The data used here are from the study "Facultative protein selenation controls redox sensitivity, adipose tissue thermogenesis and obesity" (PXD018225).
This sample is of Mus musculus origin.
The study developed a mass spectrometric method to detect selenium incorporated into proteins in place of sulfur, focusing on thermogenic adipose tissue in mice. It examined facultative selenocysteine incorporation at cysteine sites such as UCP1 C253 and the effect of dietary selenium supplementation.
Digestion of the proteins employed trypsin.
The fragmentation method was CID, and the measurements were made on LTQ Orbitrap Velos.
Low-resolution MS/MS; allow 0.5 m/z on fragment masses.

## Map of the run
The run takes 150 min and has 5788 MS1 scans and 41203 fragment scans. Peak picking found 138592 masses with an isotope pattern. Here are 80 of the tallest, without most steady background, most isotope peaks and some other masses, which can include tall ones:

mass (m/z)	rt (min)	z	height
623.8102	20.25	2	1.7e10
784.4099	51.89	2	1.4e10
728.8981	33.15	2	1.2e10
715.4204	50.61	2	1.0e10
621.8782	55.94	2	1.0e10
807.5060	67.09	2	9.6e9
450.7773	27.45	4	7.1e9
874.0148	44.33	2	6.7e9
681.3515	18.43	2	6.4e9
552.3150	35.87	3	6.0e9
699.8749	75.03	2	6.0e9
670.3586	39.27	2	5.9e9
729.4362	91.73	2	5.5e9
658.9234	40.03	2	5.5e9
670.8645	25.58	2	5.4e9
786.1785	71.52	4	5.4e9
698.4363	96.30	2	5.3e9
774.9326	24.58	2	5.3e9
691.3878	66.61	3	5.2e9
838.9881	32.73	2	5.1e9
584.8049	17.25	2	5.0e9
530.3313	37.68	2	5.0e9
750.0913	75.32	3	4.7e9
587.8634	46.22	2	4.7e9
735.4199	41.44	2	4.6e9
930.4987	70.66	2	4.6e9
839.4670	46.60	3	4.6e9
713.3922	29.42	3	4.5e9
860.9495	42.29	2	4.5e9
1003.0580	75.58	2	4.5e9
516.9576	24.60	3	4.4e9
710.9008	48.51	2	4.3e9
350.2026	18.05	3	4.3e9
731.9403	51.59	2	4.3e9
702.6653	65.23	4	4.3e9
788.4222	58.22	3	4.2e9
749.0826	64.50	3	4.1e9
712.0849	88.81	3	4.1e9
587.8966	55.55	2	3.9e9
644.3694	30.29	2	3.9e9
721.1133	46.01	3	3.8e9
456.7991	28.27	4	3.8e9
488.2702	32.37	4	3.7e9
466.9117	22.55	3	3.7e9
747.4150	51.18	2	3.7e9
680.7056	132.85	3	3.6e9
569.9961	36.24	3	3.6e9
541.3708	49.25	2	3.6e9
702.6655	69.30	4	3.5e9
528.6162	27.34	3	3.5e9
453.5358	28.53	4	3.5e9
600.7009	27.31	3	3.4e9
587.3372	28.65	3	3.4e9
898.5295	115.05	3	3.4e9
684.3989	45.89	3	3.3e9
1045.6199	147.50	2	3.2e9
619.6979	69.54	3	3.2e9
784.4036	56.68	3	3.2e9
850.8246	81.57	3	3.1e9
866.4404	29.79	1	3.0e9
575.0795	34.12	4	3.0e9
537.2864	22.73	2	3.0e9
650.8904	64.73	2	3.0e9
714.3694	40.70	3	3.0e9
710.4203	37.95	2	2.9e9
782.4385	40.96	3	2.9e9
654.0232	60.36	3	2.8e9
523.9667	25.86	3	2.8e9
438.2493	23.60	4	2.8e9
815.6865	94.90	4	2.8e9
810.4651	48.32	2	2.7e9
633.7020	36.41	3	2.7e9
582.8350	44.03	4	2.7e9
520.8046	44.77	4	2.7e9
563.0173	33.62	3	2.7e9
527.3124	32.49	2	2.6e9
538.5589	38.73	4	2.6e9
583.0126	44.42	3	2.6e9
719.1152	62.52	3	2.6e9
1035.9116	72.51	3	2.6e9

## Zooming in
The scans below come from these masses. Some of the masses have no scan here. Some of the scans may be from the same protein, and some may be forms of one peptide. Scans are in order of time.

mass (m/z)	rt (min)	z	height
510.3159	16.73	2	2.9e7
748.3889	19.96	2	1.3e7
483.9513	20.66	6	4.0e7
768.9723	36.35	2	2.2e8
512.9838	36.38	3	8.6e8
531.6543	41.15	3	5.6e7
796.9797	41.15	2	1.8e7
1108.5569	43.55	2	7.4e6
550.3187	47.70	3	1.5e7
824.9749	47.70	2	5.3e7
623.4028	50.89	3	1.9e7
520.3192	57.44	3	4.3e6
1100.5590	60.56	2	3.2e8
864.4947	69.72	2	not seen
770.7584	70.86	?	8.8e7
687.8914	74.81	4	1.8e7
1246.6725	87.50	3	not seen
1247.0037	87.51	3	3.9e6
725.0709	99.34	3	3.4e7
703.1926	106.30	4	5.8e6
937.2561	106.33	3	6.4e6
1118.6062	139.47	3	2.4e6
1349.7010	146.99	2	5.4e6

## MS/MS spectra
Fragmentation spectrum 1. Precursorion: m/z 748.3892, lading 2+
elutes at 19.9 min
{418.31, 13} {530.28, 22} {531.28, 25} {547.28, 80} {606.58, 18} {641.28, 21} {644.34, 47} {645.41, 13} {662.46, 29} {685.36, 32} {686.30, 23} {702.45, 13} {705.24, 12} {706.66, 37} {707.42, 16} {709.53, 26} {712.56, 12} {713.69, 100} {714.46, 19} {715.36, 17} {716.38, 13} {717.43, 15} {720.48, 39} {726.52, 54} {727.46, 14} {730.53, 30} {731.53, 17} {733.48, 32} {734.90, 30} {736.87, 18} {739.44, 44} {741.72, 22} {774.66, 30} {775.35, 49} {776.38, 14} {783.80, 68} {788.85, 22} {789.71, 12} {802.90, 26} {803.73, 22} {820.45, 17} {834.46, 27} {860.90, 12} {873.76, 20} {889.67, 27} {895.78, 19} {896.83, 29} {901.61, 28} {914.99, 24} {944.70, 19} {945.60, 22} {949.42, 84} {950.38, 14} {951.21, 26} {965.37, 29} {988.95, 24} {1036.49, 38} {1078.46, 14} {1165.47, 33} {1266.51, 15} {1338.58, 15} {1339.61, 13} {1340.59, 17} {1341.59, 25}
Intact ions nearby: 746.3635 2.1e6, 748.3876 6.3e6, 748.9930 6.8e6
Sequences that fit: {"(tmt)-TSLMSAESPTSR": "very strong, 99%"}
Source protein: Presenilin-2 (Psen2, Q61144)
Ion assignments: 547.28 -> y5, 834.46 -> y8, 965.37 -> y9, 1078.46 -> y10, 1165.47 -> y11, 418.31 -> b2, 531.28 -> b3, 662.46 -> b4, 820.45 -> b6, 949.42 -> b7, 1036.49 -> b8, 644.34 -> b4-18, 739.44 -> precursor-18^2, 645.41 -> b4-18 iso1, 950.38 -> b7 iso1

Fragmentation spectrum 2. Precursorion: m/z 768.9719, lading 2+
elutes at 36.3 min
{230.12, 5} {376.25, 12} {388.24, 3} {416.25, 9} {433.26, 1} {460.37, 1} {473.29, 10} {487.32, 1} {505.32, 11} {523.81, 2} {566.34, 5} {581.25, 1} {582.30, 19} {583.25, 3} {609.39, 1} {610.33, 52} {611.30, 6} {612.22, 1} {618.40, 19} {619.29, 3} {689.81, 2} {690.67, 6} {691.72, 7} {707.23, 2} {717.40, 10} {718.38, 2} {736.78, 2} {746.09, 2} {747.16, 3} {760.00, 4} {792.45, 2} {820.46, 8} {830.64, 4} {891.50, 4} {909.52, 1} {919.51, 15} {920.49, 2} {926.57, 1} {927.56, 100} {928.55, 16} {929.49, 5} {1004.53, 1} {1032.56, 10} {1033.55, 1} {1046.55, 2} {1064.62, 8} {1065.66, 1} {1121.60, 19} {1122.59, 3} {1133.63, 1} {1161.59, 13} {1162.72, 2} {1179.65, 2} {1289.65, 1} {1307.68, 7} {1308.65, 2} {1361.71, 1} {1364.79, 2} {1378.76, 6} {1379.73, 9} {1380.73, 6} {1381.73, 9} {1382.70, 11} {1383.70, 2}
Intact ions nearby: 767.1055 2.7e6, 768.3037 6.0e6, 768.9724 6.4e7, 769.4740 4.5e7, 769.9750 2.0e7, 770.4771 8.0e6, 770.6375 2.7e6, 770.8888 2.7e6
Sequences that fit: {"(tmt)-WGHPLVIEK(tmt)": "very strong, 99%"}
Source protein: Acyl-CoA dehydrogenase family member 11 (Acad11, Q80XL6)
Ion assignments: 376.25 -> y1, 505.32 -> y2, 618.40 -> y3, 717.40 -> y4, 830.64 -> y5, 927.56 -> y6, 1064.62 -> y7, 1121.60 -> y8, 416.25 -> b1, 473.29 -> b2, 610.33 -> b3, 820.46 -> b5, 919.51 -> b6, 1032.56 -> b7, 1161.59 -> b8, 523.81 -> y7-18^2, 388.24 -> a1, 582.30 -> a3, 792.45 -> a5, 891.50 -> a6, 760.00 -> precursor-18^2, 611.30 -> b3 iso1, 619.29 -> y3 iso1, 718.38 -> y4 iso1, 920.49 -> b6 iso1, 928.55 -> y6 iso1, 1033.55 -> b7 iso1, 1065.66 -> y7 iso1, 1122.59 -> y8 iso1, 1162.72 -> b8 iso1

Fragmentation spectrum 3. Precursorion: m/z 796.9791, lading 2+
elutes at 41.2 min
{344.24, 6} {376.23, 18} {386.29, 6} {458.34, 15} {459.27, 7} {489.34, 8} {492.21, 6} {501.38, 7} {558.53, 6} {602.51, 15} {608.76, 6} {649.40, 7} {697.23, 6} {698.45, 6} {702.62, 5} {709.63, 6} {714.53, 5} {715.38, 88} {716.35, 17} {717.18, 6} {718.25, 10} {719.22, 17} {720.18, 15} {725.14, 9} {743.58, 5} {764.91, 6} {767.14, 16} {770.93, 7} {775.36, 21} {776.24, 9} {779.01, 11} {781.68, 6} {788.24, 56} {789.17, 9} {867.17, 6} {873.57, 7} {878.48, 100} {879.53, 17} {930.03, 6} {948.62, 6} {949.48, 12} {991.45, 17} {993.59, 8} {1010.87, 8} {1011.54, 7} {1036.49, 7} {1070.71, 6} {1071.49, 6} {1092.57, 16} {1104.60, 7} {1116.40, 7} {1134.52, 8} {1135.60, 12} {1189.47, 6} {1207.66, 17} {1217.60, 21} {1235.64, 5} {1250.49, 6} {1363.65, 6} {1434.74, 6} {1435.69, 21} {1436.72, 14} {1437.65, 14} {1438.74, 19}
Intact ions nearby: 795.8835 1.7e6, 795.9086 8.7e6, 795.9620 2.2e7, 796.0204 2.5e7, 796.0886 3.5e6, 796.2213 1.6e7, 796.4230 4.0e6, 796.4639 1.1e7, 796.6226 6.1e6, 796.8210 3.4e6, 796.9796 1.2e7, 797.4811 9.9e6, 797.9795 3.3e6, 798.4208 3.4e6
Sequences that fit: {"(tmt)-RDVDFELIK(tmt)": "very strong, 99%"}
Source protein: T-complex protein 1 subunit epsilon (Cct5, P80316)
Ion assignments: 376.23 -> y1, 489.34 -> y2, 602.51 -> y3, 878.48 -> y5, 993.59 -> y6, 1092.57 -> y7, 1207.66 -> y8, 386.29 -> b1, 501.38 -> b2, 715.38 -> b4, 991.45 -> b6, 1104.60 -> b7, 1217.60 -> b8, 698.45 -> b4-17, 788.24 -> precursor-18^2, 716.35 -> b4 iso1, 879.53 -> y5 iso1

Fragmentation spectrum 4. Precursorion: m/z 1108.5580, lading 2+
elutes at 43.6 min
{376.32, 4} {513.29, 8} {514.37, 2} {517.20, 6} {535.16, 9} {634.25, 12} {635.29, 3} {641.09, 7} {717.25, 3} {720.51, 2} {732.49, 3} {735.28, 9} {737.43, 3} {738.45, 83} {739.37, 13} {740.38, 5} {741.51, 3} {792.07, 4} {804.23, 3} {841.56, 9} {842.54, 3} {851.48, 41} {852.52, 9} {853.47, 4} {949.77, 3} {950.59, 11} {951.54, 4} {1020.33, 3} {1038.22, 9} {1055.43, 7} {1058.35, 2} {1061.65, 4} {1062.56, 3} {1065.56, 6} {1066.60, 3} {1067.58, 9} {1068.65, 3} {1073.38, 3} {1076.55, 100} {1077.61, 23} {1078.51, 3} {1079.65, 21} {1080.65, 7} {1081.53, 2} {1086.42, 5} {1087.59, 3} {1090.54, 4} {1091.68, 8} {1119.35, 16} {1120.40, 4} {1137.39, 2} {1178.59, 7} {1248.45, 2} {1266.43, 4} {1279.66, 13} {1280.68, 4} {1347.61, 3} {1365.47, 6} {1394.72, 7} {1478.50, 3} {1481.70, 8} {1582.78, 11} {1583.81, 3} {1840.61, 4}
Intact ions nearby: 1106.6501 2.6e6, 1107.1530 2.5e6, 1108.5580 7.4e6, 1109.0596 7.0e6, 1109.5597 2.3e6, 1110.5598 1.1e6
Sequences that fit: {"(ac)-M(ox)ETDVTSDTVEVLPQHK(tmt)": "very strong, 99%"}
Source protein: Acyl-CoA dehydrogenase family member 11 (Acad11, Q80XL6)
Ion assignments: 376.32 -> y1, 513.29 -> y2, 738.45 -> y4, 851.48 -> y5, 950.59 -> y6, 1079.65 -> y7, 1178.59 -> y8, 1279.66 -> y9, 1394.72 -> y10, 1481.70 -> y11, 1582.78 -> y12, 792.07 -> y12^2, 841.56 -> y13^2, 535.16 -> b4, 634.25 -> b5, 735.28 -> b6, 1038.22 -> b9, 1137.39 -> b10, 1266.43 -> b11, 1365.47 -> b12, 1478.50 -> b13, 1061.65 -> y7-18, 517.20 -> b4-18, 717.25 -> b6-18, 804.23 -> b7-18, 1020.33 -> b9-18, 1119.35 -> b10-18, 1248.45 -> b11-18, 1347.61 -> b12-18, 514.37 -> y2 iso1, 635.29 -> b5 iso1, 739.37 -> y4 iso1, 852.52 -> y5 iso1, 951.54 -> y6 iso1, 1080.65 -> y7 iso1, 1280.68 -> y9 iso1, 1583.81 -> y12 iso1

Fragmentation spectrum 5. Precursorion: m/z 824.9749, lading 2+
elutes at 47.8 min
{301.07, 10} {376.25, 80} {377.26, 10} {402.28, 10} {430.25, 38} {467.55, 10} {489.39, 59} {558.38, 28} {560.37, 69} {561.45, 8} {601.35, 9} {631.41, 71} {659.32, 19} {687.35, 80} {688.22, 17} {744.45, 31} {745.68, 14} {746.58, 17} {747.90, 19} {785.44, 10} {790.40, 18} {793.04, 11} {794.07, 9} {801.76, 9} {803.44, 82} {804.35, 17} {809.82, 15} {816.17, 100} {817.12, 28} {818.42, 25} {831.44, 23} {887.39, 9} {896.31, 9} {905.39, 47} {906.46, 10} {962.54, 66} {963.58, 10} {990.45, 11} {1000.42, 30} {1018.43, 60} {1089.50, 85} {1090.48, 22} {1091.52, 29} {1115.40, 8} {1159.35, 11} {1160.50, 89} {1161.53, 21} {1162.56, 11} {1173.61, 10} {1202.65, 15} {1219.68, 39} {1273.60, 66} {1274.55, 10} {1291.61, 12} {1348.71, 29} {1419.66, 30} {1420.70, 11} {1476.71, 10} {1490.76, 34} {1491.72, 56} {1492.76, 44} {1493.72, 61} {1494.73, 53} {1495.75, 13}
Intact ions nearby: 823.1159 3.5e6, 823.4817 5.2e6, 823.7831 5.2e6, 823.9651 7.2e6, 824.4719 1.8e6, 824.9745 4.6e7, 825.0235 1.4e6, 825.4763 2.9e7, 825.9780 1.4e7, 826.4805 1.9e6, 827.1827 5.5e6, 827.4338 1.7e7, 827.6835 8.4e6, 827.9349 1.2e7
Sequences that fit: {"(tmt)-AEQEMSLAALK(tmt)": "very strong, 99%"}
Source protein: mRNA-decapping enzyme 1A (Dcp1a, Q91YD3)
Ion assignments: 376.25 -> y1, 489.39 -> y2, 560.37 -> y3, 631.41 -> y4, 744.45 -> y5, 831.44 -> y6, 962.54 -> y7, 1091.52 -> y8, 1219.68 -> y9, 1348.71 -> y10, 301.07 -> b1, 430.25 -> b2, 558.38 -> b3, 687.35 -> b4, 818.42 -> b5, 905.39 -> b6, 1018.43 -> b7, 1089.50 -> b8, 1160.50 -> b9, 1273.60 -> b10, 1202.65 -> y9-17, 887.39 -> b6-18, 1000.42 -> b7-18, 402.28 -> a2, 659.32 -> a4, 790.40 -> a5, 990.45 -> a7, 816.17 -> precursor-18^2, 377.26 -> y1 iso1, 561.45 -> y3 iso1, 688.22 -> b4 iso1, 906.46 -> b6 iso1, 963.58 -> y7 iso1, 1090.48 -> b8 iso1, 1161.53 -> b9 iso1, 1274.55 -> b10 iso1

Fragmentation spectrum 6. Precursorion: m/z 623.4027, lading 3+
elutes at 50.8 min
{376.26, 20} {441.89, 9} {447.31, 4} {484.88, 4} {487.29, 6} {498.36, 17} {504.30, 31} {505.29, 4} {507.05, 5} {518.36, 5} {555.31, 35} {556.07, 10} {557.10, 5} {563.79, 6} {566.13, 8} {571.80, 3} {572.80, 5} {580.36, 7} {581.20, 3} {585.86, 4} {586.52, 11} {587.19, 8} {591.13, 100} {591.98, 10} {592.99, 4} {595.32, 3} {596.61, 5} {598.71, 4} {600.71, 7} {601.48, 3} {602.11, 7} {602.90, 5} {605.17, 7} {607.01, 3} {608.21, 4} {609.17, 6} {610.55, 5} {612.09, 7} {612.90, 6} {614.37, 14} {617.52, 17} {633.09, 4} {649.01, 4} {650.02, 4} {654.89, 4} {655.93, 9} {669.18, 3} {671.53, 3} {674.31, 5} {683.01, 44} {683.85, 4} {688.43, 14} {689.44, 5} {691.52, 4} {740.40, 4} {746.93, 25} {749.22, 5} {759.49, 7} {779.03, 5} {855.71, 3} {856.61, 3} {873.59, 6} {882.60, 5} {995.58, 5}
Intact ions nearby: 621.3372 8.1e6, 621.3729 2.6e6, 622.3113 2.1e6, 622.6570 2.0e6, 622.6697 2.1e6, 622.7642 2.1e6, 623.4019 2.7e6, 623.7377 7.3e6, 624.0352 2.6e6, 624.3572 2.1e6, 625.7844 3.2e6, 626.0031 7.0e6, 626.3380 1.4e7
Sequences that fit: {"(tmt)-RLAAVAAINAAIQK(tmt)": "very strong, 99%"}
Source protein: Ras GTPase-activating-like protein IQGAP1 (Iqgap1, Q9JKF1)
Ion assignments: 376.26 -> y1, 504.30 -> y2, 688.43 -> y4, 759.49 -> y5, 873.59 -> y6, 614.37 -> y10^2, 740.40 -> b5, 882.60 -> b7, 441.89 -> b7^2, 995.58 -> b8, 498.36 -> b8^2, 555.31 -> b9^2, 591.13 -> b10^2, 683.01 -> b12^2, 746.93 -> b13^2, 487.29 -> y2-17, 505.29 -> y2 iso1, 689.44 -> y4 iso1

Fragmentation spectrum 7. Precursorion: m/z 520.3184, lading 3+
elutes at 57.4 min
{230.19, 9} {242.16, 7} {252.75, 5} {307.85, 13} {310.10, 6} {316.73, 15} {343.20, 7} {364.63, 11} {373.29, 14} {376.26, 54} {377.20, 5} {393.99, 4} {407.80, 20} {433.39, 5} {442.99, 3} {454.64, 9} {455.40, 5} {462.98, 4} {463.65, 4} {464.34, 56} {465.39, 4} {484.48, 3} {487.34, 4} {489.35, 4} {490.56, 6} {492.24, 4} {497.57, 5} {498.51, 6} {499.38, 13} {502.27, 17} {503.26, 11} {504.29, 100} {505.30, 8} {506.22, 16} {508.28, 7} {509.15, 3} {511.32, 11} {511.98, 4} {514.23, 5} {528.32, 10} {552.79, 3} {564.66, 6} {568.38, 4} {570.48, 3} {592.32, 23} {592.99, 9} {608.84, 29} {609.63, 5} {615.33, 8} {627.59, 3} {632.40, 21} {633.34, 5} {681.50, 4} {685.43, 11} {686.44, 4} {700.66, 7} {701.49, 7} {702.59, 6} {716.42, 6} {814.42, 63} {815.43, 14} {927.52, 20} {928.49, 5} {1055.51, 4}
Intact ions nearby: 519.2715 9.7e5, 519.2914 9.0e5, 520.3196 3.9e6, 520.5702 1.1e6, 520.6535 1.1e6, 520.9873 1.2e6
Sequences that fit: {"(tmt)-GLVWELQQK(tmt)": "very strong, 99%"}
Source protein: Telomerase protein component 1 (Tep1, P97499)
Ion assignments: 376.26 -> y1, 504.29 -> y2, 632.40 -> y3, 316.73 -> y3^2, 373.29 -> y4^2, 499.38 -> b3, 685.43 -> b4, 343.20 -> b4^2, 814.42 -> b5, 407.80 -> b5^2, 927.52 -> b6, 464.34 -> b6^2, 1055.51 -> b7, 528.32 -> b7^2, 592.32 -> b8^2, 487.34 -> y2-17, 615.33 -> y3-17, 377.20 -> y1 iso1, 505.30 -> y2 iso1, 633.34 -> y3 iso1, 686.44 -> b4 iso1, 815.43 -> b5 iso1, 928.49 -> b6 iso1

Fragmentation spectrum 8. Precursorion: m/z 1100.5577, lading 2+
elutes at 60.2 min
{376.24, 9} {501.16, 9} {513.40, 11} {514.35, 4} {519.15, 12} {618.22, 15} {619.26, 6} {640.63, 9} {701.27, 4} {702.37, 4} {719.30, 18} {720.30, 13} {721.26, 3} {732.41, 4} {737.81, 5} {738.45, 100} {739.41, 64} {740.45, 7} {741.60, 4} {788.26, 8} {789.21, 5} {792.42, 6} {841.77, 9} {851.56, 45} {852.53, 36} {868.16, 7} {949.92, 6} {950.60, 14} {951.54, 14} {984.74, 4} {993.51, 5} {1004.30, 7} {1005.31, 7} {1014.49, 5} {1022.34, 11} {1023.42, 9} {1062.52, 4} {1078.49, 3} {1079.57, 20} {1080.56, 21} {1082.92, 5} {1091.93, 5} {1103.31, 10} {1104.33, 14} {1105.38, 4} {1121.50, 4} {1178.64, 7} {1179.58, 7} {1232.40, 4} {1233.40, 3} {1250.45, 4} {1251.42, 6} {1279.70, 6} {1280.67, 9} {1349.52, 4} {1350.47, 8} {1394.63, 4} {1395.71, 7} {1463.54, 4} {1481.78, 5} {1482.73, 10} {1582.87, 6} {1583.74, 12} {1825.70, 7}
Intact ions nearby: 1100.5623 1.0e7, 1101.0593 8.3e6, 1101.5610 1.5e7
Against scan 4, this peptide measures about 16.00 Da lighter. The peaks in common include that scan's y6, y7, y8, y9, y10, y11, y12 and y13^2. Shifted by that mass: that scan's b4 to 519.15, b5 to 618.22, b6 to 719.30, b9 to 1022.34, b10 to 1121.50.
Sequences that fit: {"(ac)-METDVTSDTVEVLPQHK(tmt)": "very strong, 99%"}
Source protein: Acyl-CoA dehydrogenase family member 11 (Acad11, Q80XL6)
Ion assignments: 376.24 -> y1, 513.40 -> y2, 738.45 -> y4, 851.56 -> y5, 950.60 -> y6, 1079.57 -> y7, 1178.64 -> y8, 1279.70 -> y9, 640.63 -> y9^2, 1394.63 -> y10, 1481.78 -> y11, 1582.87 -> y12, 841.77 -> y13^2, 519.15 -> b4, 618.22 -> b5, 719.30 -> b6, 1022.34 -> b9, 1121.50 -> b10, 1250.45 -> b11, 1349.52 -> b12, 1062.52 -> y7-17, 732.41 -> y11-18^2, 501.16 -> b4-18, 701.27 -> b6-18, 788.26 -> b7-18, 1004.30 -> b9-18, 1103.31 -> b10-18, 1232.40 -> b11-18, 514.35 -> y2 iso1, 619.26 -> b5 iso1, 789.21 -> b7-18 iso1, 1023.42 -> b9 iso1, 1233.40 -> b11-18 iso1

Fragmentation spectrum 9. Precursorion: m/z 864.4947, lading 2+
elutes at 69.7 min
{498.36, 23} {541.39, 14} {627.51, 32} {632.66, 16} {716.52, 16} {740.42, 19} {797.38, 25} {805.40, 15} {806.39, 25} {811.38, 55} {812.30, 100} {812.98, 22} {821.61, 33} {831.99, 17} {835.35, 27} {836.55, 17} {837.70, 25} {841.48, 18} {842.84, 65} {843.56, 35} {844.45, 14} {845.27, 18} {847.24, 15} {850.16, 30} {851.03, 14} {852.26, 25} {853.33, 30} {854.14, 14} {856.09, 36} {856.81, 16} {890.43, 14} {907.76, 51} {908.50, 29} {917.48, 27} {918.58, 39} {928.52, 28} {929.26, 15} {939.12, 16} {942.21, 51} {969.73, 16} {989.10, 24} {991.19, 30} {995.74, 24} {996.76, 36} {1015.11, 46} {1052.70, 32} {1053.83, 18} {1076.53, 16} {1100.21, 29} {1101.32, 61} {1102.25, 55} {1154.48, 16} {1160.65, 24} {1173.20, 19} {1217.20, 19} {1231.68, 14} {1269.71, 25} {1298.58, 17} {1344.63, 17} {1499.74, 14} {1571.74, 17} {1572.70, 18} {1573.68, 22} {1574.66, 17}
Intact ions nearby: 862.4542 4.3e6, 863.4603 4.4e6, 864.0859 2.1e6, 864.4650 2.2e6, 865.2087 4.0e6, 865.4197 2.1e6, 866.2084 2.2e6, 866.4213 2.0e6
Sequences that fit: {"(tmt)-TEGSSLLPSELPLR": "weak, 60%"}
Source protein: Macrophage colony-stimulating factor 1 (Csf1, P07141), if the peptide is right
Ion assignments: 498.36 -> y4, 627.51 -> y5, 811.38 -> y7, 917.48 -> b7, 1101.32 -> b9

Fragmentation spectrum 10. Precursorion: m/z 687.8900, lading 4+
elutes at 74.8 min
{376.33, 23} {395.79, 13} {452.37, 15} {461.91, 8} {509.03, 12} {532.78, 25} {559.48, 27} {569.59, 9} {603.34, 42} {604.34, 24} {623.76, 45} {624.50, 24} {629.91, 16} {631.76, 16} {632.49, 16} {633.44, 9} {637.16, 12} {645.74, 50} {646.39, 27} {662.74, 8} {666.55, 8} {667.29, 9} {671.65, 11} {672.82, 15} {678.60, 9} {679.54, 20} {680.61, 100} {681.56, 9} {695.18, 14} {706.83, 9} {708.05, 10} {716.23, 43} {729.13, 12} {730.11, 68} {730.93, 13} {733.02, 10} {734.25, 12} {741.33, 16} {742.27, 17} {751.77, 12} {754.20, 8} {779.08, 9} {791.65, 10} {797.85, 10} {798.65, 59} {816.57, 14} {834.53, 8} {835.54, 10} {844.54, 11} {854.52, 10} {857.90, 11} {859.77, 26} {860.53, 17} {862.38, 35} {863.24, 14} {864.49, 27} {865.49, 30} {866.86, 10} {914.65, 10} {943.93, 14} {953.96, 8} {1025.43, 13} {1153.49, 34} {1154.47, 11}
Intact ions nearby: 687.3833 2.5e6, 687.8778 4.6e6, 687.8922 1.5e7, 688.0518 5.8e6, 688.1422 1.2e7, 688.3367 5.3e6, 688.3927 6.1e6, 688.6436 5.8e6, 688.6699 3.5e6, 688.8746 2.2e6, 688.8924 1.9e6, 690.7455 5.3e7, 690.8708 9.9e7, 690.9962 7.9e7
Sequences that fit: {"(tmt)-GSNDMQYQHVIETLIGK(tmt)K(tmt)": "very strong, 99%"}
Source protein: T-complex protein 1 subunit epsilon (Cct5, P80316)
Ion assignments: 376.33 -> y1, 509.03 -> y5^2, 680.61 -> y8^2, 730.11 -> y9^2, 798.65 -> y10^2, 603.34 -> b4, 734.25 -> b5, 862.38 -> b6, 1025.43 -> b7, 1153.49 -> b8, 645.74 -> b9^2, 816.57 -> b12^2, 866.86 -> b13^2, 666.55 -> y13-18^3, 716.23 -> y14^3 or b5-18, 863.24 -> b6 iso1, 1154.47 -> b8 iso1

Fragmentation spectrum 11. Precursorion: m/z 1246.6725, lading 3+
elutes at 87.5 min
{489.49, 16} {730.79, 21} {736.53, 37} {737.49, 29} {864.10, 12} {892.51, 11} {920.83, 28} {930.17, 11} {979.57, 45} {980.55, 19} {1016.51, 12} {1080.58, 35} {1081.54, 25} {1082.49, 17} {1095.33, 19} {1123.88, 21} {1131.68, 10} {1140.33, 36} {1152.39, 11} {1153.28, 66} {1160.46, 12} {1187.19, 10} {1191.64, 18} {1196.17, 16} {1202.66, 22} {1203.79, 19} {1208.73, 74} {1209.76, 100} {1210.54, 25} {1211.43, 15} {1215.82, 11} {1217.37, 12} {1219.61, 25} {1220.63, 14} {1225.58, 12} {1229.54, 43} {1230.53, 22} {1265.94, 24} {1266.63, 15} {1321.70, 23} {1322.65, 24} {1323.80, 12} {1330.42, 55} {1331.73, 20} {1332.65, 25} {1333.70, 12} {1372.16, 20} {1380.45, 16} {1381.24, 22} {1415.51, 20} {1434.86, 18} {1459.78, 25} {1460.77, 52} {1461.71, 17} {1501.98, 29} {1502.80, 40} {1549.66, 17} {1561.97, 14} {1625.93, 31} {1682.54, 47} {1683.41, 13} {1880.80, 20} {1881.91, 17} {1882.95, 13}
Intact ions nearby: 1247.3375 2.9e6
Sequences that fit: {"(tmt)-QHLQPGAQLEQPTSISEDDLIQTSFQQLK(tmt)": "strong, 90%"}
Source protein: Telomerase protein component 1 (Tep1, P97499)
Ion assignments: 489.49 -> y2, 892.51 -> y5, 979.57 -> y6, 1080.58 -> y7, 1208.73 -> y8, 1321.70 -> y9, 1434.86 -> y10, 1140.33 -> y18^2, 1501.98 -> y25^2, 736.53 -> b4, 1202.66 -> b9, 1331.73 -> b10, 1459.78 -> b11, 1095.33 -> b18^2, 1265.94 -> b21^2, 1191.64 -> y8-17, 864.10 -> b14-18^2, 1380.45 -> b23^2 or y22-18^2, 980.55 -> y6 iso1, 1081.54 -> y7 iso1, 1203.79 -> b9 iso1

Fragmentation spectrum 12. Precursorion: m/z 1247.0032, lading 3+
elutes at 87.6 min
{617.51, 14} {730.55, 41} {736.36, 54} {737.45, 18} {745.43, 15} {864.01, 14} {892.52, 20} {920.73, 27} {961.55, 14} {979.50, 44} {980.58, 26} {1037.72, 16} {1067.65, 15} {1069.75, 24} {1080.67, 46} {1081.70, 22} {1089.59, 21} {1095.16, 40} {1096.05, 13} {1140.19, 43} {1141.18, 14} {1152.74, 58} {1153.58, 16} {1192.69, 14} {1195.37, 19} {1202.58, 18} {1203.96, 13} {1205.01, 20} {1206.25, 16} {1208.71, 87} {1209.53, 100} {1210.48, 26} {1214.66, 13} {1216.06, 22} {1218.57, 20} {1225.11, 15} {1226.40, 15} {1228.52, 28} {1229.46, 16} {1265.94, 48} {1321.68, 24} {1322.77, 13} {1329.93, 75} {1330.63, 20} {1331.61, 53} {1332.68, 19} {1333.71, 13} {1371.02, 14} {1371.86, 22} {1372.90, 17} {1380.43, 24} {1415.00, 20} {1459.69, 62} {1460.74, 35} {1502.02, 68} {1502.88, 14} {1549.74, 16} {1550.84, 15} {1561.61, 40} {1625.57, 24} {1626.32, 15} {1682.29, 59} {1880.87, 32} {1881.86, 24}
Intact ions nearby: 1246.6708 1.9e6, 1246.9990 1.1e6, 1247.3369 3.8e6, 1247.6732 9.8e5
Sequences that fit: {"(tmt)-QHLQPGAQLEQPTSISEDDLIQTSFQQLK(tmt) as its M+1 isotope": "strong, 95%"}
Source protein: Telomerase protein component 1 (Tep1, P97499)
Ion assignments: 745.43 -> y4, 892.52 -> y5, 979.50 -> y6, 1080.67 -> y7, 1208.71 -> y8, 1321.68 -> y9, 1549.74 -> y11, 1880.87 -> y14, 1140.19 -> y18^2, 1203.96 -> y19^2, 1502.02 -> y25^2, 736.36 -> b4, 961.55 -> b7, 1089.59 -> b8, 1202.58 -> b9, 1331.61 -> b10, 1459.69 -> b11, 730.55 -> b11^2, 1037.72 -> b17^2, 1095.16 -> b18^2, 1152.74 -> b19^2, 1209.53 -> b20^2, 1265.94 -> b21^2, 1329.93 -> b22^2, 1561.61 -> b26^2, 1625.57 -> b27^2, 1682.29 -> b28^2, 864.01 -> b14-18^2, 1380.43 -> b23^2 or y22-18^2, 737.45 -> b4 iso1, 980.58 -> y6 iso1, 1081.70 -> y7 iso1, 1322.77 -> y9 iso1, 1332.68 -> b10 iso1, 1460.74 -> b11 iso1, 1550.84 -> y11 iso1, 1881.86 -> y14 iso1

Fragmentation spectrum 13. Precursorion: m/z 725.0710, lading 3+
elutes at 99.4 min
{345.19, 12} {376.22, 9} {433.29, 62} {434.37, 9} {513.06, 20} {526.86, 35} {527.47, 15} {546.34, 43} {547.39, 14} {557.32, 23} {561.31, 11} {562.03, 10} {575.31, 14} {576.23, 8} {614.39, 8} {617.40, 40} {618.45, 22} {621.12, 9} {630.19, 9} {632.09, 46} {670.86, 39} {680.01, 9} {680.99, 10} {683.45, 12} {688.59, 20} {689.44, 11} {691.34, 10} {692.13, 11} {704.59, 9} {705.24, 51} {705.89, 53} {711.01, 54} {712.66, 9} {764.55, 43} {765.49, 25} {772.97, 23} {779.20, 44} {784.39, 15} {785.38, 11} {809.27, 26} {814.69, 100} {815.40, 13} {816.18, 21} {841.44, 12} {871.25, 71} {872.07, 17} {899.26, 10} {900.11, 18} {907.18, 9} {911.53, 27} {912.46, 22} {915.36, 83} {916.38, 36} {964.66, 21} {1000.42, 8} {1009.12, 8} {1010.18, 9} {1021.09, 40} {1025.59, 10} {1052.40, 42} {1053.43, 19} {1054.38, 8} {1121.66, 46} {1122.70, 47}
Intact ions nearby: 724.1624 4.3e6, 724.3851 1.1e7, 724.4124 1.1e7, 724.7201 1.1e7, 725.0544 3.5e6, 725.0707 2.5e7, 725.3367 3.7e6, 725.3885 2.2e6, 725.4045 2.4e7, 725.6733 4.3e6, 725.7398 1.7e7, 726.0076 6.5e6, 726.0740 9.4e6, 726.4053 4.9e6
Sequences that fit: {"(tmt)-DPDINMHPLFFALGK(tmt)": "very strong, 99%"}
Source protein: Acyl-CoA (8-3)-desaturase (Fads1, Q920L1)
Ion assignments: 376.22 -> y1, 433.29 -> y2, 546.34 -> y3, 617.40 -> y4, 764.55 -> y5, 911.53 -> y6, 513.06 -> y7^2, 1121.66 -> y8, 561.31 -> y8^2, 630.19 -> y9^2, 809.27 -> y12^2, 345.19 -> b1, 557.32 -> b3, 784.39 -> b5, 1052.40 -> b7, 526.86 -> b7^2, 575.31 -> b8^2, 632.09 -> b9^2, 705.24 -> b10^2, 779.20 -> b11^2, 814.69 -> b12^2, 871.25 -> b13^2, 915.36 -> b6 or y14^2, 434.37 -> y2 iso1, 547.39 -> y3 iso1, 618.45 -> y4 iso1, 765.49 -> y5 iso1, 1053.43 -> b7 iso1

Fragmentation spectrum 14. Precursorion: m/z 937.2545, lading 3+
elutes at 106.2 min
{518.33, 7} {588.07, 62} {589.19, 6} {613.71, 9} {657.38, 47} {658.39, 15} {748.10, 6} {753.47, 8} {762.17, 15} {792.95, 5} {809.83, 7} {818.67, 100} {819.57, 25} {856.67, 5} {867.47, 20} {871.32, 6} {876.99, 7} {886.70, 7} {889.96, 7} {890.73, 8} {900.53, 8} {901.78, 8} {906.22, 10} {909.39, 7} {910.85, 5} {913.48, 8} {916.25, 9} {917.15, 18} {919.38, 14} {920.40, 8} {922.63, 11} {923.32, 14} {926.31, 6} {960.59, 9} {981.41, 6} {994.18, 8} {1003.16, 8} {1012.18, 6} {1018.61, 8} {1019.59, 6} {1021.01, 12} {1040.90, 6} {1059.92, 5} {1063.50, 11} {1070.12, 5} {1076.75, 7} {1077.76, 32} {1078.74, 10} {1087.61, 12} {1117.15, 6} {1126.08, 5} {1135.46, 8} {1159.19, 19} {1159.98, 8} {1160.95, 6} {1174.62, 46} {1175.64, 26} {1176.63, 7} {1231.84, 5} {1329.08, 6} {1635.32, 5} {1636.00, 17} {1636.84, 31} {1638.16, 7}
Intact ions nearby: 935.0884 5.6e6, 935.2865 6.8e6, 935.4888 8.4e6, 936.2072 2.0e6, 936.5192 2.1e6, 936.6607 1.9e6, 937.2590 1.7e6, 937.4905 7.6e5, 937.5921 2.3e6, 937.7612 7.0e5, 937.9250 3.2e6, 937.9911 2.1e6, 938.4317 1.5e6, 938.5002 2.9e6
Sequences that fit: {"(tmt)-ALEK(tmt)EPVPSILPPPLIPPSK(tmt)": "strong, 90%"}
Source protein: Epidermal growth factor receptor substrate 15-like 1 (Eps15l1, Q60902)
Ion assignments: 657.38 -> y4, 1077.76 -> y8, 1174.62 -> y9, 588.07 -> y9^2, 792.95 -> y13^2, 900.53 -> b4, 613.71 -> b7^2, 762.17 -> b10^2, 1636.00 -> b11, 818.67 -> b11^2, 867.47 -> b12^2, 1021.01 -> b15^2, 658.39 -> y4 iso1, 1078.74 -> y8 iso1, 1175.64 -> y9 iso1

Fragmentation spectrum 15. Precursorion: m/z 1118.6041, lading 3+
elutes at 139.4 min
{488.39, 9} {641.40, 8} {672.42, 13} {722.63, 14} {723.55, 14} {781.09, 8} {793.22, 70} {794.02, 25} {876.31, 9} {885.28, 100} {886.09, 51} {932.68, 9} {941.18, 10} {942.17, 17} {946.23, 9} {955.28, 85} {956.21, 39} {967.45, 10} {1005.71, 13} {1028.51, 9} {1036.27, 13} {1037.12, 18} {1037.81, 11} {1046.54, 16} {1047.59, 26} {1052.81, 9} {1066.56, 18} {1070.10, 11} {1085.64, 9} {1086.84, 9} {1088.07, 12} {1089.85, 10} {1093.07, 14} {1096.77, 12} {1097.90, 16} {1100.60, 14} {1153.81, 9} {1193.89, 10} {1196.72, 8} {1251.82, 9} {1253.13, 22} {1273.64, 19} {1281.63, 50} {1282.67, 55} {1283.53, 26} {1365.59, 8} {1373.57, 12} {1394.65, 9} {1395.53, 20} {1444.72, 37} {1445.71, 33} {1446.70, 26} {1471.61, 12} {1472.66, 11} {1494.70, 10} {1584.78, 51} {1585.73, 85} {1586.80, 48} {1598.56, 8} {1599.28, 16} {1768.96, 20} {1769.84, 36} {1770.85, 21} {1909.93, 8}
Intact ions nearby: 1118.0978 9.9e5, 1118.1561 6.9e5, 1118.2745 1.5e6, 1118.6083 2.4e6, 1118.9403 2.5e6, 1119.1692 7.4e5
Sequences that fit: {"(tmt)-TVLELM(ox)N(deam)PEAQLPQVYPFAADLYQK(tmt)": "moderate, 70%", "(tmt)-TVLELM(ox)NPEAQLPQ(deam)VYPFAADLYQK(tmt)": "very weak, 5%"}
Source protein: Ras GTPase-activating-like protein IQGAP1 (Iqgap1, Q9JKF1), if the peptide is right
Ion assignments (first sequence): 1281.63 -> y9, 641.40 -> y9^2, 1444.72 -> y10, 1768.96 -> y13, 885.28 -> y13^2, 1005.71 -> y15^2, 672.42 -> b4, 1047.59 -> b7, 1273.64 -> b9, 1585.73 -> b12, 793.22 -> b12^2, 1909.93 -> b15, 955.28 -> b15^2, 1037.12 -> b16^2, 1085.64 -> b17^2, 1096.77 -> y17-18^2, 932.68 -> b6 or y14-18^2, 1445.71 -> y10 iso1, 1586.80 -> b12 iso1

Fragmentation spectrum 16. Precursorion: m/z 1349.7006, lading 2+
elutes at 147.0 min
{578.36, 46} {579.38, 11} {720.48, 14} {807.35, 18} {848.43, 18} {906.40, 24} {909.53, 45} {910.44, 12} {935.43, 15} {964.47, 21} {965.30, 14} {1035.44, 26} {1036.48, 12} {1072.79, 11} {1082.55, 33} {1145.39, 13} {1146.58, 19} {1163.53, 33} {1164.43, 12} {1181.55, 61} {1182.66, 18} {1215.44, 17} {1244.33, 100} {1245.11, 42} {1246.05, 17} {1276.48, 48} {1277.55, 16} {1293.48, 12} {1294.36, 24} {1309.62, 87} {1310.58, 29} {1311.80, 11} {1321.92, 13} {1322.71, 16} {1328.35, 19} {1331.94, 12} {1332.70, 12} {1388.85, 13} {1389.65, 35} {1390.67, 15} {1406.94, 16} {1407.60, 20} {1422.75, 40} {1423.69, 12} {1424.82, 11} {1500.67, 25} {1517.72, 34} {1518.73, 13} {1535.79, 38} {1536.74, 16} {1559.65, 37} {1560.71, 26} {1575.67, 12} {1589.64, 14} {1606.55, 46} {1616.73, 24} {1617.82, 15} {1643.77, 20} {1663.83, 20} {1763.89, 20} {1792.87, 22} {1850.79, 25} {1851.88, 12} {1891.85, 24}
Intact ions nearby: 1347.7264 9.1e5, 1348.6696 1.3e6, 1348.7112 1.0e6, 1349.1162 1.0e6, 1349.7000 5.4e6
Sequences that fit: {"(tmt)-FSQQQSFVQLLQEVNDFAGQR": "very strong, 99%"}
Source protein: Cdc42-interacting protein 4 (Trip10, Q8CJ53)
Ion assignments: 578.36 -> y5, 807.35 -> y7, 906.40 -> y8, 1035.44 -> y9, 1163.53 -> y10, 1276.48 -> y11, 1389.65 -> y12, 1517.72 -> y13, 1616.73 -> y14, 1763.89 -> y15, 1850.79 -> y16, 720.48 -> b4, 848.43 -> b5, 935.43 -> b6, 1082.55 -> b7, 1181.55 -> b8, 1309.62 -> b9, 1422.75 -> b10, 1535.79 -> b11, 1663.83 -> b12, 1792.87 -> b13, 1891.85 -> b14, 1500.67 -> y13-17, 579.38 -> y5 iso1, 1036.48 -> y9 iso1, 1164.43 -> y10 iso1, 1182.66 -> b8 iso1, 1277.55 -> y11 iso1, 1310.58 -> b9 iso1, 1390.67 -> y12 iso1, 1423.69 -> b10 iso1, 1536.74 -> b11 iso1, 1617.82 -> y14 iso1, 1851.88 -> y16 iso1

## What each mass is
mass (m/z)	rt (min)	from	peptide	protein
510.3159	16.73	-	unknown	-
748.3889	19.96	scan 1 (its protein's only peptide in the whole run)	(tmt)-TSLMSAESPTSR	Psen2 (rests on one peptide)
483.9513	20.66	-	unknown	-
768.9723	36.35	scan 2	(tmt)-WGHPLVIEK(tmt)	Acad11
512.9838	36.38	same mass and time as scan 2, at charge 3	(tmt)-WGHPLVIEK(tmt)	Acad11
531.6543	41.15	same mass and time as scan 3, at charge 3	(tmt)-RDVDFELIK(tmt)	Cct5
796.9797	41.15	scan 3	(tmt)-RDVDFELIK(tmt)	Cct5
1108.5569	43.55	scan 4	(ac)-M(ox)ETDVTSDTVEVLPQHK(tmt)	Acad11
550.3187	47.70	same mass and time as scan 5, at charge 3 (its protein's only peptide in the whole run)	(tmt)-AEQEMSLAALK(tmt)	Dcp1a (rests on one peptide)
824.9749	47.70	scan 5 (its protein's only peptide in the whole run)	(tmt)-AEQEMSLAALK(tmt)	Dcp1a (rests on one peptide)
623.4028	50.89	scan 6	(tmt)-RLAAVAAINAAIQK(tmt)	Iqgap1
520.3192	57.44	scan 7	(tmt)-GLVWELQQK(tmt)	Tep1
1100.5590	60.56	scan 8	(ac)-METDVTSDTVEVLPQHK(tmt)	Acad11
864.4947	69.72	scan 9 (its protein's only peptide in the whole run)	(tmt)-TEGSSLLPSELPLR (uncertain)	Csf1, if the peptide is right (rests on one peptide)
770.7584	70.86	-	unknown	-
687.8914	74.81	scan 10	(tmt)-GSNDMQYQHVIETLIGK(tmt)K(tmt)	Cct5
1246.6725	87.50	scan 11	(tmt)-QHLQPGAQLEQPTSISEDDLIQTSFQQLK(tmt)	Tep1
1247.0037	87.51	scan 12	(tmt)-QHLQPGAQLEQPTSISEDDLIQTSFQQLK(tmt) as its M+1 isotope	Tep1
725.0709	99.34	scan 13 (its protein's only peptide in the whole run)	(tmt)-DPDINMHPLFFALGK(tmt)	Fads1 (rests on one peptide)
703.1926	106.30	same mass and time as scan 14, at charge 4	(tmt)-ALEK(tmt)EPVPSILPPPLIPPSK(tmt)	Eps15l1
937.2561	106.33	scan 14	(tmt)-ALEK(tmt)EPVPSILPPPLIPPSK(tmt)	Eps15l1
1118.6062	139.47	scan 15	(tmt)-TVLELM(ox)N(deam)PEAQLPQVYPFAADLYQK(tmt) (uncertain)	Iqgap1, if the peptide is right
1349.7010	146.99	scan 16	(tmt)-FSQQQSFVQLLQEVNDFAGQR	Trip10

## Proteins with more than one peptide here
- Scans 2, 4 and 8: 2 peptides of Acyl-CoA dehydrogenase family member 11 (Acad11, Q80XL6). These scans cover residues 1-17 and 414-422 of its 779 residues.
- Scans 3 and 10: 2 peptides of T-complex protein 1 subunit epsilon (Cct5, P80316). These scans cover residues 202-210 and 497-514 of its 541 residues.
- Scans 7, 11 and 12: 2 peptides of Telomerase protein component 1 (Tep1, P97499). These scans cover residues 1119-1147 and 1247-1255 of its 2629 residues.